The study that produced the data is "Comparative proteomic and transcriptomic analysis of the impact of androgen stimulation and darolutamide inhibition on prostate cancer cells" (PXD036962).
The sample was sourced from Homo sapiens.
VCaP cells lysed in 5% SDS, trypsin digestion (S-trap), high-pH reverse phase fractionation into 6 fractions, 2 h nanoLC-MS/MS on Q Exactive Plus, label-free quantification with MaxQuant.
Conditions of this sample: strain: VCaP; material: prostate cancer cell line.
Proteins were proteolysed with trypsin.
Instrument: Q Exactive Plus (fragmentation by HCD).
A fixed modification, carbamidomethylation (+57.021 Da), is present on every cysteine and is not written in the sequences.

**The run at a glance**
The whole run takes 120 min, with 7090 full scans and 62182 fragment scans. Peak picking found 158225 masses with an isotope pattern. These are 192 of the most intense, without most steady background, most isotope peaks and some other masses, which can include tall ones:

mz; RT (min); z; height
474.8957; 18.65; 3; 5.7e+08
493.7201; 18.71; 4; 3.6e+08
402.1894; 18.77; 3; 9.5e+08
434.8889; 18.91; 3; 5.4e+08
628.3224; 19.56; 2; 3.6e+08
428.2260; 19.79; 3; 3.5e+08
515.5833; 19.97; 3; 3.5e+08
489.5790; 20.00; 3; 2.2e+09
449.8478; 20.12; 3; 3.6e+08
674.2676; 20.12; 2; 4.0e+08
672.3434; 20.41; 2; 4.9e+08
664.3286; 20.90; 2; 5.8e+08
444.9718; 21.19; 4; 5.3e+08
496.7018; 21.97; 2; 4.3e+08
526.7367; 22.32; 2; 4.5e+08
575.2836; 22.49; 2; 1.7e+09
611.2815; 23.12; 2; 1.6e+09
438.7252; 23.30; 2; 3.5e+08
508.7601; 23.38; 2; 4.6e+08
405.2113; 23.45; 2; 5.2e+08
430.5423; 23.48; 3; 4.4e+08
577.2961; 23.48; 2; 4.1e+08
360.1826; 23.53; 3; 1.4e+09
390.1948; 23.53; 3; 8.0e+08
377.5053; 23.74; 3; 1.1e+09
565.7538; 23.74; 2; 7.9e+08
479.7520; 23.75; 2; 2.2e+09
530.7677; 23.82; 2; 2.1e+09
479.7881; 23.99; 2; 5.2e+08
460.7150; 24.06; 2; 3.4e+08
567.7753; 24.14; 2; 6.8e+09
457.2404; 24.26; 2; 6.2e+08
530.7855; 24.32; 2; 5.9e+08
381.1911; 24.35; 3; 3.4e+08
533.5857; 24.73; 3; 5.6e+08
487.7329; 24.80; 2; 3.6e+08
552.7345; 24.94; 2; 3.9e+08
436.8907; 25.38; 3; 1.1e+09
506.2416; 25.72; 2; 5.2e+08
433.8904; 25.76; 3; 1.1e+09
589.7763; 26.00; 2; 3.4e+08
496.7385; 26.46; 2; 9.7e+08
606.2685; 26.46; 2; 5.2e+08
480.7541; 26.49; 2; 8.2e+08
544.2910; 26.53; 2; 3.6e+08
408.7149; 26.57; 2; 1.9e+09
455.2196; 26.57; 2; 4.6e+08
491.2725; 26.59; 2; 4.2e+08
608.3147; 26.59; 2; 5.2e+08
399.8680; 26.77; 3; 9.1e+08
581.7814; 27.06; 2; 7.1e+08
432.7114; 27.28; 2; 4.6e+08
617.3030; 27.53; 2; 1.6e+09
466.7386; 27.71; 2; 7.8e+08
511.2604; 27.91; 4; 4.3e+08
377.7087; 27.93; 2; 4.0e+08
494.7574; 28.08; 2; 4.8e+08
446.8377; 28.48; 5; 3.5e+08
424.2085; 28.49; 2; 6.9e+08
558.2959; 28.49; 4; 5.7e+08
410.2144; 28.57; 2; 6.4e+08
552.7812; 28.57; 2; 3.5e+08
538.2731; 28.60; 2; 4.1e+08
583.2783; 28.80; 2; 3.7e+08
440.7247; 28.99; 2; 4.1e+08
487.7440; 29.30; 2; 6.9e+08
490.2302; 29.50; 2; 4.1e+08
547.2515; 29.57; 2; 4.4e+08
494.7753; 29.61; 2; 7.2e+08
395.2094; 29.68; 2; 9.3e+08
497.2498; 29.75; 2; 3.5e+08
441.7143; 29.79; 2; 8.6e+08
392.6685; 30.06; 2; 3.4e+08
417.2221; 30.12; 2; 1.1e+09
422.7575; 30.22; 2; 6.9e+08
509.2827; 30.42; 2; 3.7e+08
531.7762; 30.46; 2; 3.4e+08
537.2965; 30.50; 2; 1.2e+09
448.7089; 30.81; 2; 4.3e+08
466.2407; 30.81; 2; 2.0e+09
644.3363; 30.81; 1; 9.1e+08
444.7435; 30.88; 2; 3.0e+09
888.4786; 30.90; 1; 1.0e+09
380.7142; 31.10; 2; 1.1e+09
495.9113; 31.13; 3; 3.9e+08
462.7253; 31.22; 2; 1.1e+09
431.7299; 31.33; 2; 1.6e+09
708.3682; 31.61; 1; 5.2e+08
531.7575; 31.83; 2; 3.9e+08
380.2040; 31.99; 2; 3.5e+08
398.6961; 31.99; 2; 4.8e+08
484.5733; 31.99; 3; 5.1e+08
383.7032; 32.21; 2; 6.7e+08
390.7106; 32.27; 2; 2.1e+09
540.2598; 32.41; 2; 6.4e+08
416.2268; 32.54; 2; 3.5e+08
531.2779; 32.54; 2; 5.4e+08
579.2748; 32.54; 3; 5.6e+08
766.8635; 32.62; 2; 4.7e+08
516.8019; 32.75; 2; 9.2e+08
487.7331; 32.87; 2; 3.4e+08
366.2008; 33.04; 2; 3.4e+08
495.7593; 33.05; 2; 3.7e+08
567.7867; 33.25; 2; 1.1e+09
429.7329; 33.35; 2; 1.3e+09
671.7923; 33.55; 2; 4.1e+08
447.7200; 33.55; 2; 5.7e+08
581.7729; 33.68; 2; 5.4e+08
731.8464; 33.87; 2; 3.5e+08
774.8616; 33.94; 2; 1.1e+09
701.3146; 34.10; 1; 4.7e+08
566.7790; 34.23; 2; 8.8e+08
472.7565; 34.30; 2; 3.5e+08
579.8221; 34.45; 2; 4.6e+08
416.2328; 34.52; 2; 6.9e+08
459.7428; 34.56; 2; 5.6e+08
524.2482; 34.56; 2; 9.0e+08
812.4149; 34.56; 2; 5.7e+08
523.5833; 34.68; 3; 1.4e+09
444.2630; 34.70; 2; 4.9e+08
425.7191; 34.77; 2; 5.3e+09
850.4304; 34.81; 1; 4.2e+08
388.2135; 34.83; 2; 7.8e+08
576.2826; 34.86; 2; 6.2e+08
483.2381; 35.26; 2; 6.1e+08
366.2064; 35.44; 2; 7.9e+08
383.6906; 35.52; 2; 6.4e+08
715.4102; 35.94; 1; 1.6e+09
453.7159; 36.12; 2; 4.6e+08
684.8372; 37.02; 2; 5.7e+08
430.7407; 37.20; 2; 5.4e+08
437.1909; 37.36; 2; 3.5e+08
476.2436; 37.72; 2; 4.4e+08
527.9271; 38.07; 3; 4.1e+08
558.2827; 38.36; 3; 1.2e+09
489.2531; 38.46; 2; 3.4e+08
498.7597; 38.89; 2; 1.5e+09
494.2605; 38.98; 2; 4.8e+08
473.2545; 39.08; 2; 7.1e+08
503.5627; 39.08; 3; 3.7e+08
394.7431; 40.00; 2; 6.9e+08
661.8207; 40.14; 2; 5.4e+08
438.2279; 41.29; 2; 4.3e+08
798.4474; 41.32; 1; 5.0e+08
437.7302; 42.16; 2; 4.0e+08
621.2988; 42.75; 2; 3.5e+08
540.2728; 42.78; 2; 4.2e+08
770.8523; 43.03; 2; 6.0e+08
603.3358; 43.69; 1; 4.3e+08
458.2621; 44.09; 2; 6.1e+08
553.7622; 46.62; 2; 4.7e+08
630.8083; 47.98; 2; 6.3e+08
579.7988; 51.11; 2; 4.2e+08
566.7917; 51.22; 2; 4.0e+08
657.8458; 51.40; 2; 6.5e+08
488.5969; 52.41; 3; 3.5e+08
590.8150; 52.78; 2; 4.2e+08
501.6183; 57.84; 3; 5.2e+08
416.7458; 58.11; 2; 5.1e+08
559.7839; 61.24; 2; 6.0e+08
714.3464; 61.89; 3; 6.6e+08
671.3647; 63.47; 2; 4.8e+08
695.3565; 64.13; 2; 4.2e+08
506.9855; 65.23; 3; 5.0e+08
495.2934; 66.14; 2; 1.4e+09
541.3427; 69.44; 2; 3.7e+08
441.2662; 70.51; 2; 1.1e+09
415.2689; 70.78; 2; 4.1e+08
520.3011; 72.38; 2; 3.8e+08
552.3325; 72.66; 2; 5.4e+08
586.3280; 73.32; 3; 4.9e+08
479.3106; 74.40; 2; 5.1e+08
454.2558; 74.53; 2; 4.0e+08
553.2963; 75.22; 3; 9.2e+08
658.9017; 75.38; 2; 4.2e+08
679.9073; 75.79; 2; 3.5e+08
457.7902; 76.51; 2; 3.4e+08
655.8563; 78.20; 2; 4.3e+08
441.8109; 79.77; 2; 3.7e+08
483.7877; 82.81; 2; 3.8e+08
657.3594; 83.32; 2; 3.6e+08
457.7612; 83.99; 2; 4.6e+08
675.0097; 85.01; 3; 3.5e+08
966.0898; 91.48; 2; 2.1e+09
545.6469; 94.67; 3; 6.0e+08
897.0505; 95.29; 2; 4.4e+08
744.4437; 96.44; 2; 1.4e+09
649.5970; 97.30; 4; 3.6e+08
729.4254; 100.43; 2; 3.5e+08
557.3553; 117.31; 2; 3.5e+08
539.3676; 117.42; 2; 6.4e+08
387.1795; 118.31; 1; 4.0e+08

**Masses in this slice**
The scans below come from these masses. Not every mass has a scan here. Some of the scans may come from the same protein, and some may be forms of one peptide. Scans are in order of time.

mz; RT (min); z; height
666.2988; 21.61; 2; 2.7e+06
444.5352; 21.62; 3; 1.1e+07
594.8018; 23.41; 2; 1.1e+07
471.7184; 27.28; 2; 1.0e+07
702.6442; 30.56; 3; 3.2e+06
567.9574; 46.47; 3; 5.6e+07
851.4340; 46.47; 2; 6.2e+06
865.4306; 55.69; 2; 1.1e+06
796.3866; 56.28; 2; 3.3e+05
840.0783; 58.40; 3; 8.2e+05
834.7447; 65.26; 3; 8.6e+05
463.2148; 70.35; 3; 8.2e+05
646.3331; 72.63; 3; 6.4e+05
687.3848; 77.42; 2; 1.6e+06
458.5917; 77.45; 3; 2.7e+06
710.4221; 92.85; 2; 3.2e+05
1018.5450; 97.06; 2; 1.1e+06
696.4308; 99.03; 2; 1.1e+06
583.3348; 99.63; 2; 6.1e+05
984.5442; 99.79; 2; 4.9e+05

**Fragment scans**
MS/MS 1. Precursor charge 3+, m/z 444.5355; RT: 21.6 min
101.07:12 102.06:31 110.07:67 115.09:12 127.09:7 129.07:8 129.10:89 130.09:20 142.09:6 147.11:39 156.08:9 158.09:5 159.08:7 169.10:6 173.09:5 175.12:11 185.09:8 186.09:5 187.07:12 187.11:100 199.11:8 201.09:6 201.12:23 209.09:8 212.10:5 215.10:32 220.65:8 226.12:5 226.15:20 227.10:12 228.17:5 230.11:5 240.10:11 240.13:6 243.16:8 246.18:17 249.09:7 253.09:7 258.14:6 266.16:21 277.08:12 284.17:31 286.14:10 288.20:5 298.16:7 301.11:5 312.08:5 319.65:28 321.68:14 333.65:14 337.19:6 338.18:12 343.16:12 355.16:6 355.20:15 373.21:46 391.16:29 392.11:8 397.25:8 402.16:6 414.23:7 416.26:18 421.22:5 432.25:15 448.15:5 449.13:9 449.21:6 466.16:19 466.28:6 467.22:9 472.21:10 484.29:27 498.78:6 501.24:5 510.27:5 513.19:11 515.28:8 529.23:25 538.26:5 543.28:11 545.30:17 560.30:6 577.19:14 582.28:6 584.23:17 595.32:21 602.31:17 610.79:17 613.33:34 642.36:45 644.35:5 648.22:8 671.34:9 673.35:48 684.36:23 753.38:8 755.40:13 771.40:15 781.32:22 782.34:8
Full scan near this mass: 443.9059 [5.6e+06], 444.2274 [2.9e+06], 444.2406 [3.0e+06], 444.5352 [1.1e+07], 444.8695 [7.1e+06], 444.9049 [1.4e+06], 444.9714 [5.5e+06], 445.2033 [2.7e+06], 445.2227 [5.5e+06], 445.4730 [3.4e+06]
Suggested sequence: M[+15.9949]EDGQAAESLHK
ID confidence: very strong, 99%
Assigned peaks:
m/z 147.11: y1
m/z 284.17: y2
m/z 397.25: y3
m/z 484.29: y4
m/z 613.33: y5
m/z 684.36: y6
m/z 755.40: y7
m/z 277.08: b2
m/z 392.11: b3
m/z 449.13: b4
m/z 577.19: b5
m/z 648.22: b6
m/z 129.10: y1-18
m/z 130.09: y1-17
m/z 266.16: y2-18
m/z 466.28: y4-18
m/z 595.32: y5-18
m/z 298.16: y5-18^2
m/z 513.19: b5-64
m/z 584.23: b6-64
m/z 249.09: a2
m/z 301.11: DGQ internal
m/z 338.18: SLH internal
m/z 467.22: ESLH internal
m/z 101.07: imm. Q
m/z 102.06: imm. E
m/z 110.07: imm. H
Probable co-eluting peptide: RGEEGHDPKEPEQLR (4+, m/z 444.97): y1 175.12, y2 288.20, y3 416.26, b4 472.21, b5 529.23, y4 545.30, y5 642.36, y6 771.40, b7 781.32

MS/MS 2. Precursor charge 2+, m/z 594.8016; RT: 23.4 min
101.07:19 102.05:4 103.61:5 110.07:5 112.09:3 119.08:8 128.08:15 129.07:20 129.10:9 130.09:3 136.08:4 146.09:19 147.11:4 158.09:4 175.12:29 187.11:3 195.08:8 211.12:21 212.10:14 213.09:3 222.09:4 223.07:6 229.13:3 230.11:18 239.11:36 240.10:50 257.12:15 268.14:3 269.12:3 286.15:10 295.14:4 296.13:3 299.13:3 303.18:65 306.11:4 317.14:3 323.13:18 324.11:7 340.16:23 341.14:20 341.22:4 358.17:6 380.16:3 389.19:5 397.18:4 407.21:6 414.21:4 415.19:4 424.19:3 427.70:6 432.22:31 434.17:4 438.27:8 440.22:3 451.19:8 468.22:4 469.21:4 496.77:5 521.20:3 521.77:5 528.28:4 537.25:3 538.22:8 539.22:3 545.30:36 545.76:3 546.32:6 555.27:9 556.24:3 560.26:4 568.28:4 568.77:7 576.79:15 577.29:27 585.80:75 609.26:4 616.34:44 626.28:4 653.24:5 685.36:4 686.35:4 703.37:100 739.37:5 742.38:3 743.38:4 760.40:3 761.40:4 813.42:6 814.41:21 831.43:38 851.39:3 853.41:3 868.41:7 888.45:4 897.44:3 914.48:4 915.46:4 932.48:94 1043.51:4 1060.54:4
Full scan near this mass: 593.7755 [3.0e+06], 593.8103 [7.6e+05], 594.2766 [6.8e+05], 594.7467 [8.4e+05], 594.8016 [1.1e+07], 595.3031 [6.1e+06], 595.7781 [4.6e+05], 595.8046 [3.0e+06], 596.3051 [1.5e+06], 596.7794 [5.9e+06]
Suggested sequence: QQTQSALEQR
ID confidence: very strong, 99%
Assigned peaks:
m/z 175.12: y1
m/z 303.18: y2
m/z 432.22: y3
m/z 545.30: y4
m/z 616.34: y5
m/z 703.37: y6
m/z 831.43: y7
m/z 932.48: y8
m/z 1060.54: y9
m/z 257.12: b2
m/z 358.17: b3
m/z 158.09: y1-17
m/z 286.15: y2-17
m/z 414.21: y3-18
m/z 415.19: y3-17
m/z 685.36: y6-18
m/z 686.35: y6-17
m/z 813.42: y7-18
m/z 814.41: y7-17
m/z 407.21: y7-18^2
m/z 914.48: y8-18
m/z 915.46: y8-17
m/z 1043.51: y9-17
m/z 521.77: y9-18^2
m/z 239.11: b2-18
m/z 240.10: b2-17
m/z 340.16: b3-18
m/z 341.14: b3-17
m/z 468.22: b4-18
m/z 469.21: b4-17
m/z 556.24: b5-17
m/z 739.37: b7-18
m/z 868.41: b8-18
m/z 101.07: a1
m/z 229.13: a2
m/z 585.80: p-18^2
m/z 212.10: QT-18 internal
m/z 230.11: QT internal
m/z 299.13: TQS-18 internal
m/z 317.14: TQS internal
m/z 102.05: imm. E
m/z 112.09: imm. R-17

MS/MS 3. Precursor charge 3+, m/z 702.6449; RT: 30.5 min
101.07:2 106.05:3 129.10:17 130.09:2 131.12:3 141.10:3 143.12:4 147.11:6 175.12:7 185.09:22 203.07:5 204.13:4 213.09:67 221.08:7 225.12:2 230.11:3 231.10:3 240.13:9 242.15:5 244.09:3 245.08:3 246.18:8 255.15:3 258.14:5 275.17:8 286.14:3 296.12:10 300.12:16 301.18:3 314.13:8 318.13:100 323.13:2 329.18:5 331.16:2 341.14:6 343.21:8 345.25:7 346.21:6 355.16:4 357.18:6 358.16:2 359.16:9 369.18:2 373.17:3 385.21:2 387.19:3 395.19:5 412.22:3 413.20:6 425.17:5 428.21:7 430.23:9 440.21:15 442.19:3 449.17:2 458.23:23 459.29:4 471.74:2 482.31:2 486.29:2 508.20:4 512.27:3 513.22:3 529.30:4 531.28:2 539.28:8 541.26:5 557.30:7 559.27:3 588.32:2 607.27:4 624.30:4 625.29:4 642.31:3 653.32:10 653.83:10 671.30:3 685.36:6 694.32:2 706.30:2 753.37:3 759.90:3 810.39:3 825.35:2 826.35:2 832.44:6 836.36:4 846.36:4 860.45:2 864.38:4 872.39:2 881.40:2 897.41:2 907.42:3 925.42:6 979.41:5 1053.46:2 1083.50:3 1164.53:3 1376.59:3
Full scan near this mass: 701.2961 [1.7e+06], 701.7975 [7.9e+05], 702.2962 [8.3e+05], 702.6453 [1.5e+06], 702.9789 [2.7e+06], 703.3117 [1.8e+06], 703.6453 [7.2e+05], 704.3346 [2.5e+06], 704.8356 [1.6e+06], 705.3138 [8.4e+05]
Suggested sequence: EKDSVM[+15.9949]SAN[+0.9840]GKPDPDTVPDS
ID confidence: very strong, 98%
Assigned peaks:
m/z 106.05: y1
m/z 221.08: y2
m/z 318.13: y3
m/z 258.14: b2
m/z 373.17: b3
m/z 559.27: b5
m/z 706.30: b6
m/z 864.38: b8
m/z 979.41: b9
m/z 1164.53: b11
m/z 1376.59: b13
m/z 203.07: y2-18
m/z 300.12: y3-18
m/z 240.13: b2-18
m/z 355.16: b3-18
m/z 442.19: b4-18
m/z 541.26: b5-18
m/z 642.31: b6-64
m/z 846.36: b8-18
m/z 836.36: b16-18^2
m/z 531.28: a5
m/z 1053.46: p^2
m/z 244.09: AN[+0.9840]G internal
m/z 296.12: PDT-18 internal
m/z 314.13: PDT internal
m/z 331.16: KDS internal
m/z 413.20: PDTV internal
m/z 425.17: PDPD internal
m/z 430.23: KDSV internal
m/z 449.17: DSVM[+15.9949] internal
m/z 625.29: PDPDTV internal

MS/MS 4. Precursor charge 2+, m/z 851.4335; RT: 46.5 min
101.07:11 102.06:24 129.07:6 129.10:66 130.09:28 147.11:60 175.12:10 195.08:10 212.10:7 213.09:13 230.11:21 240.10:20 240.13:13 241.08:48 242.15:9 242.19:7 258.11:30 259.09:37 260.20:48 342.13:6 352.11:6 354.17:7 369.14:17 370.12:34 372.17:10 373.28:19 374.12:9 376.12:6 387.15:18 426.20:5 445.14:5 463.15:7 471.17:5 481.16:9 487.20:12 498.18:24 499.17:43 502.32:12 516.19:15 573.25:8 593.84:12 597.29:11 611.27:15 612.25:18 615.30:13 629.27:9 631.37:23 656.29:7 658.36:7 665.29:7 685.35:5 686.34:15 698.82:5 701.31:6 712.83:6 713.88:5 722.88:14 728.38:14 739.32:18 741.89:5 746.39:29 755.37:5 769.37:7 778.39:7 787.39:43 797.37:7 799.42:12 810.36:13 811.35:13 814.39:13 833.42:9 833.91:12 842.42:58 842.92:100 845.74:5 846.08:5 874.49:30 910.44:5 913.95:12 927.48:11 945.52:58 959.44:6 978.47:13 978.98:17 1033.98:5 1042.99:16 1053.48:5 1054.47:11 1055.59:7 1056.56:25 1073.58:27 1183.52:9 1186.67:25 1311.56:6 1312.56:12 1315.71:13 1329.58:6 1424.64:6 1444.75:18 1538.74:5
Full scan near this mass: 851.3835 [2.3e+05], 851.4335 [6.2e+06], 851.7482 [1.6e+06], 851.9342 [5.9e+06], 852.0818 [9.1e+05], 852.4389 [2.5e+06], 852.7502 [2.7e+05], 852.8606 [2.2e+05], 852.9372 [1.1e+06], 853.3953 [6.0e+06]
Suggested sequence: QEEELQAKDEELLK
ID confidence: very strong, 99%
Assigned peaks:
m/z 147.11: y1
m/z 260.20: y2
m/z 373.28: y3
m/z 502.32: y4
m/z 631.37: y5
m/z 746.39: y6
m/z 874.49: y7
m/z 945.52: y8
m/z 1073.58: y9
m/z 1186.67: y10
m/z 593.84: y10^2
m/z 1315.71: y11
m/z 658.36: y11^2
m/z 1444.75: y12
m/z 722.88: y12^2
m/z 258.11: b2
m/z 387.15: b3
m/z 516.19: b4
m/z 629.27: b5
m/z 1329.58: b11
m/z 665.29: b11^2
m/z 129.10: y1-18
m/z 130.09: y1-17
m/z 242.19: y2-18
m/z 728.38: y6-18
m/z 1056.56: y9-17
m/z 713.88: y12-18^2
m/z 240.10: b2-18
m/z 241.08: b2-17
m/z 369.14: b3-18
m/z 370.12: b3-17
m/z 498.18: b4-18
m/z 499.17: b4-17
m/z 611.27: b5-18
m/z 612.25: b5-17
m/z 739.32: b6-18
m/z 810.36: b7-18
m/z 811.35: b7-17
m/z 1053.48: b9-18
m/z 1054.47: b9-17
m/z 1311.56: b11-18
m/z 1312.56: b11-17
m/z 656.29: b11-18^2
m/z 1424.64: b12-18
m/z 712.83: b12-18^2
m/z 769.37: b13-18^2
m/z 101.07: a1
m/z 230.11: a2
m/z 842.42: p-18^2
m/z 842.92: p-17^2
m/z 242.15: LQ internal
m/z 259.09: EE internal
m/z 354.17: EEL-18 internal
m/z 372.17: EEL internal
m/z 374.12: DEE internal
m/z 487.20: DEEL internal
m/z 102.06: imm. E

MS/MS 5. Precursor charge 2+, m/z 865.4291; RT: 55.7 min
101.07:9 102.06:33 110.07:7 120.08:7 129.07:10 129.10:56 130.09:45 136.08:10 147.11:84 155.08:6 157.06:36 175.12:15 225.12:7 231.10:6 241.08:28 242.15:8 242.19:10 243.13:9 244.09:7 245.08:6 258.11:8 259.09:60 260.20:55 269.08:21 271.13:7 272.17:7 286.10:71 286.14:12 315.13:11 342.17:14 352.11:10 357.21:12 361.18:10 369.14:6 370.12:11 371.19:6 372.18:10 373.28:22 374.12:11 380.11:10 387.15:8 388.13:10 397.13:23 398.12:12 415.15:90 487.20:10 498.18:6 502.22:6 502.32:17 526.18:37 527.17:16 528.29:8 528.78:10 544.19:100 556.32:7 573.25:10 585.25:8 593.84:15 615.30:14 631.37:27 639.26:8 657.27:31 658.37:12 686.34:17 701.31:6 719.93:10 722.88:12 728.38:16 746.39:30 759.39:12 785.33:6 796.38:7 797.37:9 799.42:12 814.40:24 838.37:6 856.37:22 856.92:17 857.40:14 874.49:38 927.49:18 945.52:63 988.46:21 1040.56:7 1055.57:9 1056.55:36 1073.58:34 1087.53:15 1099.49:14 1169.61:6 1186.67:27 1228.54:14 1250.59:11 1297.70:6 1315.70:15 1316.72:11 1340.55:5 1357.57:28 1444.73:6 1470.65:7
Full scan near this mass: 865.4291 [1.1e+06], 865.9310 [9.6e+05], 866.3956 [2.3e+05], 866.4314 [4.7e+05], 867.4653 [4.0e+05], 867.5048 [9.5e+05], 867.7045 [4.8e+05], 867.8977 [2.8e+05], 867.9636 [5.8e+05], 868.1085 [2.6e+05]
Against scan 4, the neutral mass is about 27.99 Da heavier. Recurring here: scan 4's y5, y6, y7, y8, y9, y10, y10^2 and y12^2. Shifted by that mass: scan 4's b2 to 286.10, b3 to 415.15, b4 to 544.19, b5 to 657.27, b11 to 1357.57.
Suggested sequence: [+27.9949]-QEEELQAKDEELLK
ID confidence: strong, 90%
Assigned peaks:
m/z 147.11: y1
m/z 260.20: y2
m/z 373.28: y3
m/z 502.32: y4
m/z 631.37: y5
m/z 746.39: y6
m/z 874.49: y7
m/z 945.52: y8
m/z 1073.58: y9
m/z 1186.67: y10
m/z 593.84: y10^2
m/z 722.88: y12^2
m/z 157.06: b1
m/z 286.10: b2
m/z 415.15: b3
m/z 544.19: b4
m/z 657.27: b5
m/z 785.33: b6
m/z 856.37: b7
m/z 1099.49: b9
m/z 1228.54: b10
m/z 1357.57: b11
m/z 1470.65: b12
m/z 129.10: y1-18
m/z 130.09: y1-17
m/z 242.19: y2-18
m/z 728.38: y6-18
m/z 1055.57: y9-18
m/z 1056.55: y9-17
m/z 528.29: y9-18^2
m/z 528.78: y9-17^2
m/z 1297.70: y11-18
m/z 269.08: b2-17
m/z 397.13: b3-18
m/z 398.12: b3-17
m/z 526.18: b4-18
m/z 639.26: b5-18
m/z 1340.55: b11-17
m/z 129.07: a1
m/z 258.11: a2
m/z 387.15: a3
m/z 856.92: p-17^2
m/z 225.12: EL-18 internal
m/z 231.10: EE-28 internal
m/z 241.08: EE-18 internal
m/z 242.15: LQ internal
m/z 243.13: EL internal
m/z 245.08: DE internal
m/z 259.09: EE internal
m/z 370.12: EEE-18 internal
m/z 371.19: ELQ internal
m/z 372.18: EEL internal
m/z 374.12: DEE internal
m/z 388.13: EEE internal
m/z 487.20: DEEL internal
m/z 502.22: KDEE internal
m/z 101.07: imm. Q
m/z 102.06: imm. E

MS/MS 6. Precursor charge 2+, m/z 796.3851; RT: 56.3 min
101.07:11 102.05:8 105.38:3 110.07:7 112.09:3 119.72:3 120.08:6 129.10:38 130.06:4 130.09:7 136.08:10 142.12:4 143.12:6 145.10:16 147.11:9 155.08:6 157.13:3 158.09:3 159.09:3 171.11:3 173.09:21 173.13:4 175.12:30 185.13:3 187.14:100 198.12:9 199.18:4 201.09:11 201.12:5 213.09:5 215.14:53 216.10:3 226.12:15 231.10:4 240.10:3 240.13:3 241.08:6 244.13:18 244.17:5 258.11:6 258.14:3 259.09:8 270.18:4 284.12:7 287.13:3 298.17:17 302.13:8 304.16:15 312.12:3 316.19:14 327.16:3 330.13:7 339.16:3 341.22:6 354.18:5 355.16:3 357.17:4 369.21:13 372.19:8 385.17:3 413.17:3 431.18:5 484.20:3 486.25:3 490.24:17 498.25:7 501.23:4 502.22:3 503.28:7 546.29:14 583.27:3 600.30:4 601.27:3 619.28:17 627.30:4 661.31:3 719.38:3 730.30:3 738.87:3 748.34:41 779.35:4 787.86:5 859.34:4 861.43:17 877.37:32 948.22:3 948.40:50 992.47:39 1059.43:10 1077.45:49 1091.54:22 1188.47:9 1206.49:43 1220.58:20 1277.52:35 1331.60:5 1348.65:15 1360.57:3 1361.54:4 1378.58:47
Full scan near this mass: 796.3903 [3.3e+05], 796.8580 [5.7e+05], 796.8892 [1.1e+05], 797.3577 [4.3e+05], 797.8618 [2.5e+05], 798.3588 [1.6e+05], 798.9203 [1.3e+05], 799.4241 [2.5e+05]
Suggested sequence: N[+0.9840]KQEVMISDLEER
ID confidence: very strong, 98%
Assigned peaks:
m/z 175.12: y1
m/z 304.16: y2
m/z 546.29: y4
m/z 661.31: y5
m/z 861.43: y7
m/z 992.47: y8
m/z 1091.54: y9
m/z 1220.58: y10
m/z 1348.65: y11
m/z 738.87: y12^2
m/z 244.13: b2
m/z 372.19: b3
m/z 501.23: b4
m/z 600.30: b5
m/z 158.09: y1-17
m/z 287.13: y2-17
m/z 1331.60: y11-17
m/z 226.12: b2-18
m/z 354.18: b3-18
m/z 355.16: b3-17
m/z 484.20: b4-17
m/z 583.27: b5-17
m/z 339.16: QEV-18 internal
m/z 357.17: QEV internal
m/z 101.07: imm. Q
m/z 102.05: imm. E
m/z 112.09: imm. R-17

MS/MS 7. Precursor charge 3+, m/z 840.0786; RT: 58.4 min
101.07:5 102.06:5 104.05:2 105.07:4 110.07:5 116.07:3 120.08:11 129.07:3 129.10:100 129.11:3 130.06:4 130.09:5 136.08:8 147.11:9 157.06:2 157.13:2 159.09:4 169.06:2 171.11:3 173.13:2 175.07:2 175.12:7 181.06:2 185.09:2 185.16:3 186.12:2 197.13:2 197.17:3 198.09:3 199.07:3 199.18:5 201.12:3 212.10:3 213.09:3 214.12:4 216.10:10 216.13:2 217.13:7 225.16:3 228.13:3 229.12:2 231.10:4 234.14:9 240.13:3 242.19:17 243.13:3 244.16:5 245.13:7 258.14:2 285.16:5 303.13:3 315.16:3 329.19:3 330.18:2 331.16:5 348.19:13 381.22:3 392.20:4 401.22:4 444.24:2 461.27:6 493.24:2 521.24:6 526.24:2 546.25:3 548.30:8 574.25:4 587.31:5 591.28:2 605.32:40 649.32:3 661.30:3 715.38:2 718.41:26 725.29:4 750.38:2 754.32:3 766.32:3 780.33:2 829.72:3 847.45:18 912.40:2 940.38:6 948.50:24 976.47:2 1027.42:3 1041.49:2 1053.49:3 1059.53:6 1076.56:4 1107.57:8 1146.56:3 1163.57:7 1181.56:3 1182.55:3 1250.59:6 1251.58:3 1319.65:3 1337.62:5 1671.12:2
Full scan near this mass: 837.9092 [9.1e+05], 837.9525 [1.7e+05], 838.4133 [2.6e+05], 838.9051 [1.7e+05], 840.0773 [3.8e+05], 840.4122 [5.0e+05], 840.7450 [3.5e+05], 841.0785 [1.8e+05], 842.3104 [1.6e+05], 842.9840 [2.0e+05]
Suggested sequence: LKPFFEGM[+15.9949]SQSSSQTEIGSLNSK
ID confidence: very strong, 99%
Assigned peaks:
m/z 147.11: y1
m/z 234.14: y2
m/z 348.19: y3
m/z 461.27: y4
m/z 548.30: y5
m/z 605.32: y6
m/z 718.41: y7
m/z 847.45: y8
m/z 948.50: y9
m/z 1076.56: y10
m/z 242.19: b2
m/z 1181.56: b10
m/z 591.28: b10^2
m/z 129.10: y1-18
m/z 130.09: y1-17
m/z 216.13: y2-18
m/z 331.16: y3-17
m/z 444.24: y4-17
m/z 587.31: y6-18
m/z 1059.53: y10-17
m/z 1146.56: y11-17
m/z 1319.65: y13-18
m/z 225.16: b2-17
m/z 401.22: b7-18^2
m/z 1250.59: b11-18
m/z 1337.62: b12-18
m/z 157.06: SS-18 internal
m/z 171.11: IG internal
m/z 173.13: SL-28 internal
m/z 175.07: SS internal
m/z 198.09: SQ-18 internal
m/z 201.12: SL internal
m/z 213.09: TE-18 internal
m/z 216.10: SQ internal
m/z 217.13: PF-28 internal
m/z 228.13: LN internal
m/z 231.10: TE internal
m/z 240.13: IGS-18 internal
m/z 243.13: EI internal
m/z 245.13: PF internal
m/z 258.14: IGS internal
m/z 303.13: SQS internal
m/z 315.16: SLN internal
m/z 392.20: PFF internal
m/z 521.24: PFFE internal
m/z 101.07: imm. Q
m/z 102.06: imm. E
m/z 104.05: imm. M
m/z 120.08: imm. F
m/z 1182.55: b10 M+1

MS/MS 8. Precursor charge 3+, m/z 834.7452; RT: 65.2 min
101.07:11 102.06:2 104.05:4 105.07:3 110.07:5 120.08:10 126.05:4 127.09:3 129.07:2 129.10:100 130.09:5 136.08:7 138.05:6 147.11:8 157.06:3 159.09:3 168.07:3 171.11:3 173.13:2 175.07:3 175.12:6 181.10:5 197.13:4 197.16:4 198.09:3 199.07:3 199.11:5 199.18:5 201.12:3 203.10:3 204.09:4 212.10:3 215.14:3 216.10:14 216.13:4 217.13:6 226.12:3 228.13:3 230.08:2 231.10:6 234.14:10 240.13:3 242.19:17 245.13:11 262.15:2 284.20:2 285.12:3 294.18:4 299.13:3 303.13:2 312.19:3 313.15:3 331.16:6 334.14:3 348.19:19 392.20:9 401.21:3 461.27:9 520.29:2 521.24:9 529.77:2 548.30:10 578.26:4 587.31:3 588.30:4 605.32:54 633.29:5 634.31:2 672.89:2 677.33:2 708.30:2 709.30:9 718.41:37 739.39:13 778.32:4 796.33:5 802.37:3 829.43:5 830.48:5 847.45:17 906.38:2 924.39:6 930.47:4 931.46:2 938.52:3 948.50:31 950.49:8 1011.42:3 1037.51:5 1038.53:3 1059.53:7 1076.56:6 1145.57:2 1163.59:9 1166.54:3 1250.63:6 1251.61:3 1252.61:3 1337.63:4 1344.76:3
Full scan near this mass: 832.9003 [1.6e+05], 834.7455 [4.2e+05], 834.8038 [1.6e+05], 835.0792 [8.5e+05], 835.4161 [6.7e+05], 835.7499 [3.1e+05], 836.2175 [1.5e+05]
Relative to scan 7, the neutral mass is about 16.00 Da lighter. Recurring here: that scan's y3, y4, y5, y6, y7, y8, y9 and y10.
Suggested sequence: LKPFFEGMSQSSSQTEIGSLNSK
ID confidence: very strong, 99%
Assigned peaks:
m/z 147.11: y1
m/z 234.14: y2
m/z 348.19: y3
m/z 461.27: y4
m/z 548.30: y5
m/z 605.32: y6
m/z 718.41: y7
m/z 847.45: y8
m/z 948.50: y9
m/z 1076.56: y10
m/z 1163.59: y11
m/z 1250.63: y12
m/z 242.19: b2
m/z 1037.51: b9
m/z 1252.61: b11
m/z 129.10: y1-18
m/z 130.09: y1-17
m/z 216.13: y2-18
m/z 331.16: y3-17
m/z 588.30: y6-17
m/z 1059.53: y10-17
m/z 529.77: y10-18^2
m/z 1145.57: y11-18
m/z 401.21: b7-18^2
m/z 1251.61: p^2
m/z 157.06: SS-18 internal
m/z 171.11: IG internal
m/z 173.13: SL-28 internal
m/z 175.07: SS internal
m/z 198.09: SQ-18 internal
m/z 201.12: SL internal
m/z 203.10: TE-28 internal
m/z 216.10: SQ internal
m/z 217.13: PF-28 internal
m/z 228.13: LN internal
m/z 231.10: TE internal
m/z 245.13: PF internal
m/z 285.12: SQS-18 internal
m/z 303.13: SQS internal
m/z 334.14: FEG internal
m/z 392.20: PFF internal
m/z 520.29: KPFF internal
m/z 521.24: PFFE internal
m/z 578.26: PFFEG internal
m/z 709.30: PFFEGM internal
m/z 101.07: imm. Q
m/z 102.06: imm. E
m/z 104.05: imm. M
m/z 120.08: imm. F

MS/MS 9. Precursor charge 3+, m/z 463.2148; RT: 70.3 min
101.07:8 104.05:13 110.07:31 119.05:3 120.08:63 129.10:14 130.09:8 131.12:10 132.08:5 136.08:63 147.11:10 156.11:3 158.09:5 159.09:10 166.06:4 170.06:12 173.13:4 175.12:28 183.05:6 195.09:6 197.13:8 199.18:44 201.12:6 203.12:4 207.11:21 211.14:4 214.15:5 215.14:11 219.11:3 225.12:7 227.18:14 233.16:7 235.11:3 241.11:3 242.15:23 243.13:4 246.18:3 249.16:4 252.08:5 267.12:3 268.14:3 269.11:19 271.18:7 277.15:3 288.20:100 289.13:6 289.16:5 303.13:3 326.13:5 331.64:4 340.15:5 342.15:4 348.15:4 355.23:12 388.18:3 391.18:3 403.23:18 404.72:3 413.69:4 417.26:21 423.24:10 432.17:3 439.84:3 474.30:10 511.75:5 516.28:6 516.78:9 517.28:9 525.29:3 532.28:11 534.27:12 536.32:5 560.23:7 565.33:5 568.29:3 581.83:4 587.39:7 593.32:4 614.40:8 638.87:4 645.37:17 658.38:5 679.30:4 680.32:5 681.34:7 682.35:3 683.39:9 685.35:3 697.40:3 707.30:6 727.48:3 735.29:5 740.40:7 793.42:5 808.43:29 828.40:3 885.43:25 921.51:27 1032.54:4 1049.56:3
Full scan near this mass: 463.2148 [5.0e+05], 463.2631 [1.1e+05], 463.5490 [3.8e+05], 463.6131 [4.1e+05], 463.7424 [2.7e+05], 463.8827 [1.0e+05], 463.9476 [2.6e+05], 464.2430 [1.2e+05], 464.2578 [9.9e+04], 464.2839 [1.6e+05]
Suggested sequence: AYMHGFFMDIR
ID confidence: very strong, 99%
Assigned peaks:
m/z 175.12: y1
m/z 288.20: y2
m/z 403.23: y3
m/z 534.27: y4
m/z 681.34: y5
m/z 828.40: y6
m/z 885.43: y7
m/z 511.75: y8^2
m/z 235.11: b2
m/z 560.23: b5
m/z 707.30: b6
m/z 158.09: y1-17
m/z 271.18: y2-17
m/z 207.11: a2
m/z 679.30: a6
m/z 195.09: HG internal
m/z 241.11: MH-28 internal
m/z 269.11: MH internal
m/z 326.13: MHG internal
m/z 342.15: HGF internal
m/z 432.17: YMH internal
m/z 104.05: imm. M
m/z 110.07: imm. H
m/z 120.08: imm. F
m/z 136.08: imm. Y

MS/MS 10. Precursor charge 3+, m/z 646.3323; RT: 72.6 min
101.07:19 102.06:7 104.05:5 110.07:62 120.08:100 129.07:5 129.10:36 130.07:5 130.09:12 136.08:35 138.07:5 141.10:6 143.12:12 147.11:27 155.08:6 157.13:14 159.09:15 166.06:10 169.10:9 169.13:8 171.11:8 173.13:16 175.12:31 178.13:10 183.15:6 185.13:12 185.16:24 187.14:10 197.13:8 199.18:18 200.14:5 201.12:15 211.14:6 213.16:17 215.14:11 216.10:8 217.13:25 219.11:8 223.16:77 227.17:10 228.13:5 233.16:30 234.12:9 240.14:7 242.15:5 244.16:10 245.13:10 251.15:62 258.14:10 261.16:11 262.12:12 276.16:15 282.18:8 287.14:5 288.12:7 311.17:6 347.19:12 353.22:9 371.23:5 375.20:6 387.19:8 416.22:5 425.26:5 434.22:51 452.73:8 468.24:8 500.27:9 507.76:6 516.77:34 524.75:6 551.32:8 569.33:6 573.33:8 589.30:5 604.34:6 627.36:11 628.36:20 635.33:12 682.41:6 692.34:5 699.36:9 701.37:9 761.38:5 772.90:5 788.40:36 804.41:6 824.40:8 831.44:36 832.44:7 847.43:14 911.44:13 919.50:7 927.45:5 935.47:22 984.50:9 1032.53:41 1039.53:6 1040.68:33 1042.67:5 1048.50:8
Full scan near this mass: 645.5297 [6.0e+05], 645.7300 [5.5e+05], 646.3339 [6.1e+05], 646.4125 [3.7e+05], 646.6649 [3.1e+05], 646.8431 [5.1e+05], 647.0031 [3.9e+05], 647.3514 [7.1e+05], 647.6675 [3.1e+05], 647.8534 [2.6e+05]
Suggested sequence: LSQAFIDLHSAGNM[+15.9949]LFR as its M+1 isotope
ID confidence: weak, 60%
Next best: something else (weak, 40%)
Assigned peaks:
m/z 175.12: y1
m/z 824.40: y7
m/z 911.44: y8
m/z 1048.50: y9
m/z 524.75: y9^2
m/z 804.41: y14^2
m/z 201.12: b2
m/z 984.50: y9-64
m/z 311.17: b3-18
m/z 173.13: a2
m/z 101.07: imm. Q
m/z 104.05: imm. M
m/z 110.07: imm. H
m/z 120.08: imm. F

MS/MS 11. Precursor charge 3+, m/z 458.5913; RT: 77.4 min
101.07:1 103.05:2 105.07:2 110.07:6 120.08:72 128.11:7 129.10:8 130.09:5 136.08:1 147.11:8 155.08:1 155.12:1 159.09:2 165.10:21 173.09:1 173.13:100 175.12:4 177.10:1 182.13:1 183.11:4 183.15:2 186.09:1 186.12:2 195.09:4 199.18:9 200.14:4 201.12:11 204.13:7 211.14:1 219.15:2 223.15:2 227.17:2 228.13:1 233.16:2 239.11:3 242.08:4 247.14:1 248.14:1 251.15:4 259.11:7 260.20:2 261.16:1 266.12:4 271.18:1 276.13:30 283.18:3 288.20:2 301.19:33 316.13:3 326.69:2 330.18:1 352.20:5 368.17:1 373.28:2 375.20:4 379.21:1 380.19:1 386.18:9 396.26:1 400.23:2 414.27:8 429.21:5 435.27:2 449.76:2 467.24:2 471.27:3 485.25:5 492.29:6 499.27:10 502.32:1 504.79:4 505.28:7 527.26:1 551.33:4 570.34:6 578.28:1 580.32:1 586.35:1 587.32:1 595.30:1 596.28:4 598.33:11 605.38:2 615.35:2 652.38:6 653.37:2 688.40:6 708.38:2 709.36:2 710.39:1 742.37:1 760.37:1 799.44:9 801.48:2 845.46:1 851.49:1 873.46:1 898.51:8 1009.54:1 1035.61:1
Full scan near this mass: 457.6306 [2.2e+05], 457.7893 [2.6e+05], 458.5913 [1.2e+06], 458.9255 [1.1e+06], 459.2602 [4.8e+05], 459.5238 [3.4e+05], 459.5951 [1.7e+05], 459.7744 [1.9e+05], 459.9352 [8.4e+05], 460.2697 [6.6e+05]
Suggested sequence: SIFQVFTHLPGK
ID confidence: very strong, 99%
Assigned peaks:
m/z 147.11: y1
m/z 204.13: y2
m/z 301.19: y3
m/z 414.27: y4
m/z 551.33: y5
m/z 652.38: y6
m/z 326.69: y6^2
m/z 799.44: y7
m/z 400.23: y7^2
m/z 898.51: y8
m/z 449.76: y8^2
m/z 587.32: y10^2
m/z 201.12: b2
m/z 129.10: y1-18
m/z 130.09: y1-17
m/z 186.12: y2-18
m/z 283.18: y3-18
m/z 396.26: y4-18
m/z 1009.54: y9-17
m/z 504.79: y9-18^2
m/z 505.28: y9-17^2
m/z 183.11: b2-18
m/z 330.18: b3-18
m/z 173.13: a2
m/z 155.08: PG internal
m/z 183.15: LP-28 internal
m/z 200.14: QV-28 internal
m/z 211.14: LP internal
m/z 219.15: VF-28 internal
m/z 223.15: HL-28 internal
m/z 228.13: QV internal
m/z 233.16: IF-28 internal
m/z 239.11: TH internal
m/z 247.14: VF internal
m/z 248.14: FQ-28 internal
m/z 251.15: HL internal
m/z 261.16: IF internal
m/z 276.13: FQ internal
m/z 352.20: THL internal
m/z 368.17: FTH-18 internal
m/z 375.20: FQV internal
m/z 386.18: FTH internal
m/z 485.25: VFTH internal
m/z 499.27: FTHL internal
m/z 101.07: imm. Q
m/z 110.07: imm. H
m/z 120.08: imm. F
Probable co-eluting peptide: GHALLILRPEELGFLR (4+, m/z 459.27): y1 175.12, b2 195.09, b3 266.12, y2 288.20, b4 379.21, y3 435.27, b5 492.29, b6 605.38

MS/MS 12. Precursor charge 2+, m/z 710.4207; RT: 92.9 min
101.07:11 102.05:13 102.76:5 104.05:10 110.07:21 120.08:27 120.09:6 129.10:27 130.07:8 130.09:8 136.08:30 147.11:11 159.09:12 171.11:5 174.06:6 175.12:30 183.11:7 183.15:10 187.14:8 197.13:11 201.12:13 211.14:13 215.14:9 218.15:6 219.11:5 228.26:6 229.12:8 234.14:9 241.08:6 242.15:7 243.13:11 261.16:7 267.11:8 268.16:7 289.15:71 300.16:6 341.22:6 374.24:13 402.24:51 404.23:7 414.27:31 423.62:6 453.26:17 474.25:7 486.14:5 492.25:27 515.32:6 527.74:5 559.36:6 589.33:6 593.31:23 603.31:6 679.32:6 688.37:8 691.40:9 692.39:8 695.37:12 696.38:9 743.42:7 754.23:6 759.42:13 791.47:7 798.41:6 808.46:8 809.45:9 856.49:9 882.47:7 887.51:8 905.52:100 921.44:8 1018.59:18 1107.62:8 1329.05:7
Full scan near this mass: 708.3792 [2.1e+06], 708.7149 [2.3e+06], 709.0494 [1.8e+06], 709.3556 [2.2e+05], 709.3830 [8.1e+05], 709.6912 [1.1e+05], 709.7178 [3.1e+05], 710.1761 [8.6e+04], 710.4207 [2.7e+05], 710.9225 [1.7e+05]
Suggested sequence: [+27.9949]-FLIIPLGSHPVAK
ID confidence: strong, 85%
Next best: something else (very weak, 15%)
Assigned peaks:
m/z 147.11: y1
m/z 218.15: y2
m/z 414.27: y4
m/z 695.37: y7
m/z 808.46: y8
m/z 905.52: y9
m/z 453.26: y9^2
m/z 1018.59: y10
m/z 289.15: b2
m/z 402.24: b3
m/z 515.32: b4
m/z 129.10: y1-18
m/z 130.09: y1-17
m/z 201.12: y2-17
m/z 887.51: y9-18
m/z 261.16: a2
m/z 374.24: a3
m/z 171.11: LG internal
m/z 183.15: IP-28 internal
m/z 197.13: PV internal
m/z 211.14: IP internal
m/z 268.16: PLG internal
m/z 492.25: PLGSH internal
m/z 110.07: imm. H
m/z 120.08: imm. F

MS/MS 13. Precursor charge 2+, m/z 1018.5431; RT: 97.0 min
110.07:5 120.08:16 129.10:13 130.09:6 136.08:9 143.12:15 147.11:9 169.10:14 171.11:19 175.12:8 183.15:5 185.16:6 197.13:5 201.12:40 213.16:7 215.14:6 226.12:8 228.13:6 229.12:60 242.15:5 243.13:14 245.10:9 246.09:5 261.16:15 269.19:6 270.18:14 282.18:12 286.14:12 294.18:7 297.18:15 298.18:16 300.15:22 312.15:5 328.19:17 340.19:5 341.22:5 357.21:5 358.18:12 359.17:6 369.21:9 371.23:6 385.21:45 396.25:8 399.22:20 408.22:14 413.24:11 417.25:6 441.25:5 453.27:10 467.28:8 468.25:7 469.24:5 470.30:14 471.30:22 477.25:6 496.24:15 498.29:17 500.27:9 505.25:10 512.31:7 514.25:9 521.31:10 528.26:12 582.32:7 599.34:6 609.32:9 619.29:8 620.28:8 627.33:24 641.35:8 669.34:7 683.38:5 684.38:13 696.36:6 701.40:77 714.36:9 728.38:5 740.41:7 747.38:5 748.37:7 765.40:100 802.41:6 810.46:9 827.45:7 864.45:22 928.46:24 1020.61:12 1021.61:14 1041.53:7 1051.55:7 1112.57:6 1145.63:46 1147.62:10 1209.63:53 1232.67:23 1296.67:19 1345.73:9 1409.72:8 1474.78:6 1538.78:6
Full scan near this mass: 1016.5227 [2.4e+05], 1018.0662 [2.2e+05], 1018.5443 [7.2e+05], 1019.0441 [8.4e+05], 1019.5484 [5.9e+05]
Suggested sequence: DLVGLELSPALYPM[+15.9949]LFNK
ID confidence: very strong, 99%
Assigned peaks:
m/z 147.11: y1
m/z 261.16: y2
m/z 408.22: y3
m/z 521.31: y4
m/z 765.40: y6
m/z 928.46: y7
m/z 1041.53: y8
m/z 1112.57: y9
m/z 1209.63: y10
m/z 1296.67: y11
m/z 1538.78: y13
m/z 229.12: b2
m/z 328.19: b3
m/z 385.21: b4
m/z 498.29: b5
m/z 627.33: b6
m/z 740.41: b7
m/z 827.45: b8
m/z 129.10: y1-18
m/z 130.09: y1-17
m/z 701.40: y6-64
m/z 748.37: y6-17
m/z 864.45: y7-64
m/z 1145.63: y10-64
m/z 1232.67: y11-64
m/z 609.32: b6-18
m/z 201.12: a2
m/z 357.21: a4
m/z 470.30: a5
m/z 599.34: a6
m/z 270.18: LVG internal
m/z 282.18: PAL internal
m/z 298.18: LSP internal
m/z 300.15: GLE internal
m/z 358.18: PM[+15.9949]L internal
m/z 369.21: LSPA internal
m/z 399.22: VGLE internal
m/z 413.24: GLEL internal
m/z 505.25: PM[+15.9949]LF internal
m/z 619.29: PM[+15.9949]LFN internal
m/z 120.08: imm. F
m/z 136.08: imm. Y

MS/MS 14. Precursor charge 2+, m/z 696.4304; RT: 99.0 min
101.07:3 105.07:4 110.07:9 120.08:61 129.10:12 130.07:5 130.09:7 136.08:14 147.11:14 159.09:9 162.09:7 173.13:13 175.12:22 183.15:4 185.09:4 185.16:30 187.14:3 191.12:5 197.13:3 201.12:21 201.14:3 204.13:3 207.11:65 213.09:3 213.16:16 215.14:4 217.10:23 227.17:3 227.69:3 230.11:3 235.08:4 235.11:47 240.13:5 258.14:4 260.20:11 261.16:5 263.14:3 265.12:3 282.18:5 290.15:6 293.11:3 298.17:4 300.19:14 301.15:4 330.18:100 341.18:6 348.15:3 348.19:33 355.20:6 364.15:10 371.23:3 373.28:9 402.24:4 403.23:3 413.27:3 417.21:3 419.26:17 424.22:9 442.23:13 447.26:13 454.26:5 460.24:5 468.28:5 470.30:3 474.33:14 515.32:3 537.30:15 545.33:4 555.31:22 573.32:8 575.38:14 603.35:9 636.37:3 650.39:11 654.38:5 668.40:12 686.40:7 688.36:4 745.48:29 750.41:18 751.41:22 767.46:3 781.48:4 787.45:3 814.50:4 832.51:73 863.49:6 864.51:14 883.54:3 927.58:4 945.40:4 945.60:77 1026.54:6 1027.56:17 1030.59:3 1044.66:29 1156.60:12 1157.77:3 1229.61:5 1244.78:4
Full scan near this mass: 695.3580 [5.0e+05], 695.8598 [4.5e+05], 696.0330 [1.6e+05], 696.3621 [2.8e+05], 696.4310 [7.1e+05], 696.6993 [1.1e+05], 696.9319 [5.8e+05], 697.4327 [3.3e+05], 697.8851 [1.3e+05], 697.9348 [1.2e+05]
Suggested sequence: FSLVISGLTTILK
ID confidence: very strong, 99%
Assigned peaks:
m/z 147.11: y1
m/z 260.20: y2
m/z 373.28: y3
m/z 474.33: y4
m/z 575.38: y5
m/z 745.48: y7
m/z 832.51: y8
m/z 945.60: y9
m/z 1044.66: y10
m/z 1244.78: y12
m/z 235.11: b2
m/z 348.19: b3
m/z 447.26: b4
m/z 129.10: y1-18
m/z 130.09: y1-17
m/z 814.50: y8-18
m/z 927.58: y9-18
m/z 217.10: b2-18
m/z 330.18: b3-18
m/z 207.11: a2
m/z 419.26: a4
m/z 173.13: SL-28 internal
m/z 185.16: LV-28 internal
m/z 187.14: LT-28 internal
m/z 197.13: LT-18 internal
m/z 201.12: SL internal
m/z 213.16: LV internal
m/z 215.14: LT internal
m/z 227.17: IL internal
m/z 240.13: ISG-18 internal
m/z 258.14: ISG internal
m/z 282.18: SLV-18 internal
m/z 300.19: SLV internal
m/z 371.23: ISGL internal
m/z 413.27: SLVI internal
m/z 120.08: imm. F

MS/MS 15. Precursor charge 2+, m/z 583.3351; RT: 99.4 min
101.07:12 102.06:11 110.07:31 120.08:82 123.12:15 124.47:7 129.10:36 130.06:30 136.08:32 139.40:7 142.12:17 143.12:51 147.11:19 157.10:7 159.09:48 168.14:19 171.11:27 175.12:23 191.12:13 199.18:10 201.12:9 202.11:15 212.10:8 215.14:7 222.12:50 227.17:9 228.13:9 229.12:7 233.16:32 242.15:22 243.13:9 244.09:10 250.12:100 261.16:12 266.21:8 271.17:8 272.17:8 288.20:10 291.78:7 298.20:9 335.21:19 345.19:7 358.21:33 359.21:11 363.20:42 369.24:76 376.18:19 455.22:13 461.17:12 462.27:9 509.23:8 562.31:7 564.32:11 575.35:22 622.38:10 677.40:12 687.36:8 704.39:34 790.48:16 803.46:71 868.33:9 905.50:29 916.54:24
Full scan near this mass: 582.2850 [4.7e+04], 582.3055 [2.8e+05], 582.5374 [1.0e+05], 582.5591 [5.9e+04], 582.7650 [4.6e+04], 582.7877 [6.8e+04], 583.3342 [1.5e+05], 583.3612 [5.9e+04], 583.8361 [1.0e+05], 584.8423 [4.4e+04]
Suggested sequence: LFDLLFEIR
ID confidence: very strong, 99%
Assigned peaks:
m/z 175.12: y1
m/z 288.20: y2
m/z 564.32: y4
m/z 677.40: y5
m/z 790.48: y6
m/z 905.50: y7
m/z 261.16: b2
m/z 376.18: b3
m/z 271.17: y2-17
m/z 233.16: a2
m/z 102.06: imm. E
m/z 120.08: imm. F

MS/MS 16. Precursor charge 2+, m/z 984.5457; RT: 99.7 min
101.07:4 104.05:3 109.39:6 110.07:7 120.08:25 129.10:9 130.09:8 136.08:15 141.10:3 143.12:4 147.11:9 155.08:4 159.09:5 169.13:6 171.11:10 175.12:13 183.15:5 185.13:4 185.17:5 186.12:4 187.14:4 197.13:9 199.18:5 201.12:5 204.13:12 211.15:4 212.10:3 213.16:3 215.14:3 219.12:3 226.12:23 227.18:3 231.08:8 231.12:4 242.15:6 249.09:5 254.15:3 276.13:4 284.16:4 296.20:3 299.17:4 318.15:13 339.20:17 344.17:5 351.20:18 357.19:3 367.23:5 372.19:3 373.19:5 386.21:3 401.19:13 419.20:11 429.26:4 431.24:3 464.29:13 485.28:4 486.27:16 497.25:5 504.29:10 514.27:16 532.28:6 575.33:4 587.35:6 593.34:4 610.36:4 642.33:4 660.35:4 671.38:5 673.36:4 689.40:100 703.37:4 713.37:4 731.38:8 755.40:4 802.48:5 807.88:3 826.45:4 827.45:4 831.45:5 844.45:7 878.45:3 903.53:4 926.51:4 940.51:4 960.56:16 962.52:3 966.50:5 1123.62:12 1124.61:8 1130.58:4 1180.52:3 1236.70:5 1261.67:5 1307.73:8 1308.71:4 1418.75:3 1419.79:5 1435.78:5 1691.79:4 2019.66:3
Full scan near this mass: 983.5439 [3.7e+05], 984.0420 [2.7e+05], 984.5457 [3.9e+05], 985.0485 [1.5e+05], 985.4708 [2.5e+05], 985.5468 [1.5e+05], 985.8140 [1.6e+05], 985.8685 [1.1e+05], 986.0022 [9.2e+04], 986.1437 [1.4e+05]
Suggested sequence: GLM[+15.9949]TLQALYGTIPQIFGK as its M+1 isotope
ID confidence: very strong, 99%
Assigned peaks:
m/z 147.11: y1
m/z 204.13: y2
m/z 351.20: y3
m/z 464.29: y4
m/z 689.40: y6
m/z 802.48: y7
m/z 903.53: y8
m/z 960.56: y9
m/z 1123.62: y10
m/z 1236.70: y11
m/z 1307.73: y12
m/z 1435.78: y13
m/z 171.11: b2
m/z 318.15: b3
m/z 419.20: b4
m/z 532.28: b5
m/z 660.35: b6
m/z 731.38: b7
m/z 844.45: b8
m/z 129.10: y1-18
m/z 130.09: y1-17
m/z 186.12: y2-18
m/z 575.33: y5-17
m/z 1418.75: y13-17
m/z 254.15: b3-64
m/z 401.19: b4-18
m/z 514.27: b5-18
m/z 642.33: b6-18
m/z 713.37: b7-18
m/z 826.45: b8-18
m/z 1261.67: b12-17
m/z 143.12: a2
m/z 504.29: a5
m/z 183.15: IP-28 internal
m/z 185.13: AL internal
m/z 187.14: TL-28 internal
m/z 197.13: TL-18 internal
m/z 211.15: IP internal
m/z 215.14: TL internal
m/z 226.12: PQ internal
m/z 231.08: M[+15.9949]T-18 internal
m/z 242.15: LQ internal
m/z 249.09: M[+15.9949]T internal
m/z 339.20: IPQ internal
m/z 486.27: PQIF internal
m/z 101.07: imm. Q
m/z 104.05: imm. M
m/z 120.08: imm. F
m/z 136.08: imm. Y
m/z 827.45: b8-18 M+1

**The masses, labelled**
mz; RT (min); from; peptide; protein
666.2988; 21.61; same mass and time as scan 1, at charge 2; M[+15.9949]EDGQAAESLHK; NF1
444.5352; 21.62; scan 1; M[+15.9949]EDGQAAESLHK; NF1
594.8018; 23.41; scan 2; QQTQSALEQR; C2CD5
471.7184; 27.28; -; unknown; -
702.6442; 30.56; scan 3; EKDSVM[+15.9949]SAN[+0.9840]GKPDPDTVPDS; MRPL10
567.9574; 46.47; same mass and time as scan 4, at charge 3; QEEELQAKDEELLK; MYH10
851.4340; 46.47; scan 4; QEEELQAKDEELLK; MYH10
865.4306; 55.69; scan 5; [+27.9949]-QEEELQAKDEELLK; MYH10
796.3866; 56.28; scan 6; N[+0.9840]KQEVMISDLEER; MYH10
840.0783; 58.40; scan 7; LKPFFEGM[+15.9949]SQSSSQTEIGSLNSK; PACS1
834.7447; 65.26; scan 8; LKPFFEGMSQSSSQTEIGSLNSK; PACS1
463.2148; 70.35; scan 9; AYMHGFFMDIR; NOL10
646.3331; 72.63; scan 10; LSQAFIDLHSAGNM[+15.9949]LFR as its M+1 isotope (uncertain); RNF213, if the peptide is right
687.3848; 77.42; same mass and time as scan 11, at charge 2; SIFQVFTHLPGK; EXOC6
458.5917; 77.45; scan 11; SIFQVFTHLPGK; EXOC6
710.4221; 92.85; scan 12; [+27.9949]-FLIIPLGSHPVAK; PACS1
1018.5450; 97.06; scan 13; DLVGLELSPALYPM[+15.9949]LFNK; NF1
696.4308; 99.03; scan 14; FSLVISGLTTILK; NF1
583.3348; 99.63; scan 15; LFDLLFEIR; EXOC6
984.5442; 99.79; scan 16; GLM[+15.9949]TLQALYGTIPQIFGK as its M+1 isotope; VPS33A

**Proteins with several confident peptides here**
- Scans 1, 13 and 14: 3 peptides of Neurofibromin (NF1, P21359). These scans cover residues 51-63, 799-810 and 919-936 of its 2839 residues.
- Scans 4, 5 and 6: 2 peptides of Myosin-10 (MYH10, P35580). These scans cover residues 850-863 and 1030-1042 of its 1976 residues.
- Scans 7, 8 and 12: 2 peptides of Phosphofurin acidic cluster sorting protein 1 (PACS1, Q6VY07). These scans cover residues 399-421 and 659-671 of its 963 residues.
- Scans 11 and 15: 2 peptides of Exocyst complex component 6 (EXOC6, Q8TAG9). These scans cover residues 413-421 and 642-653 of its 804 residues.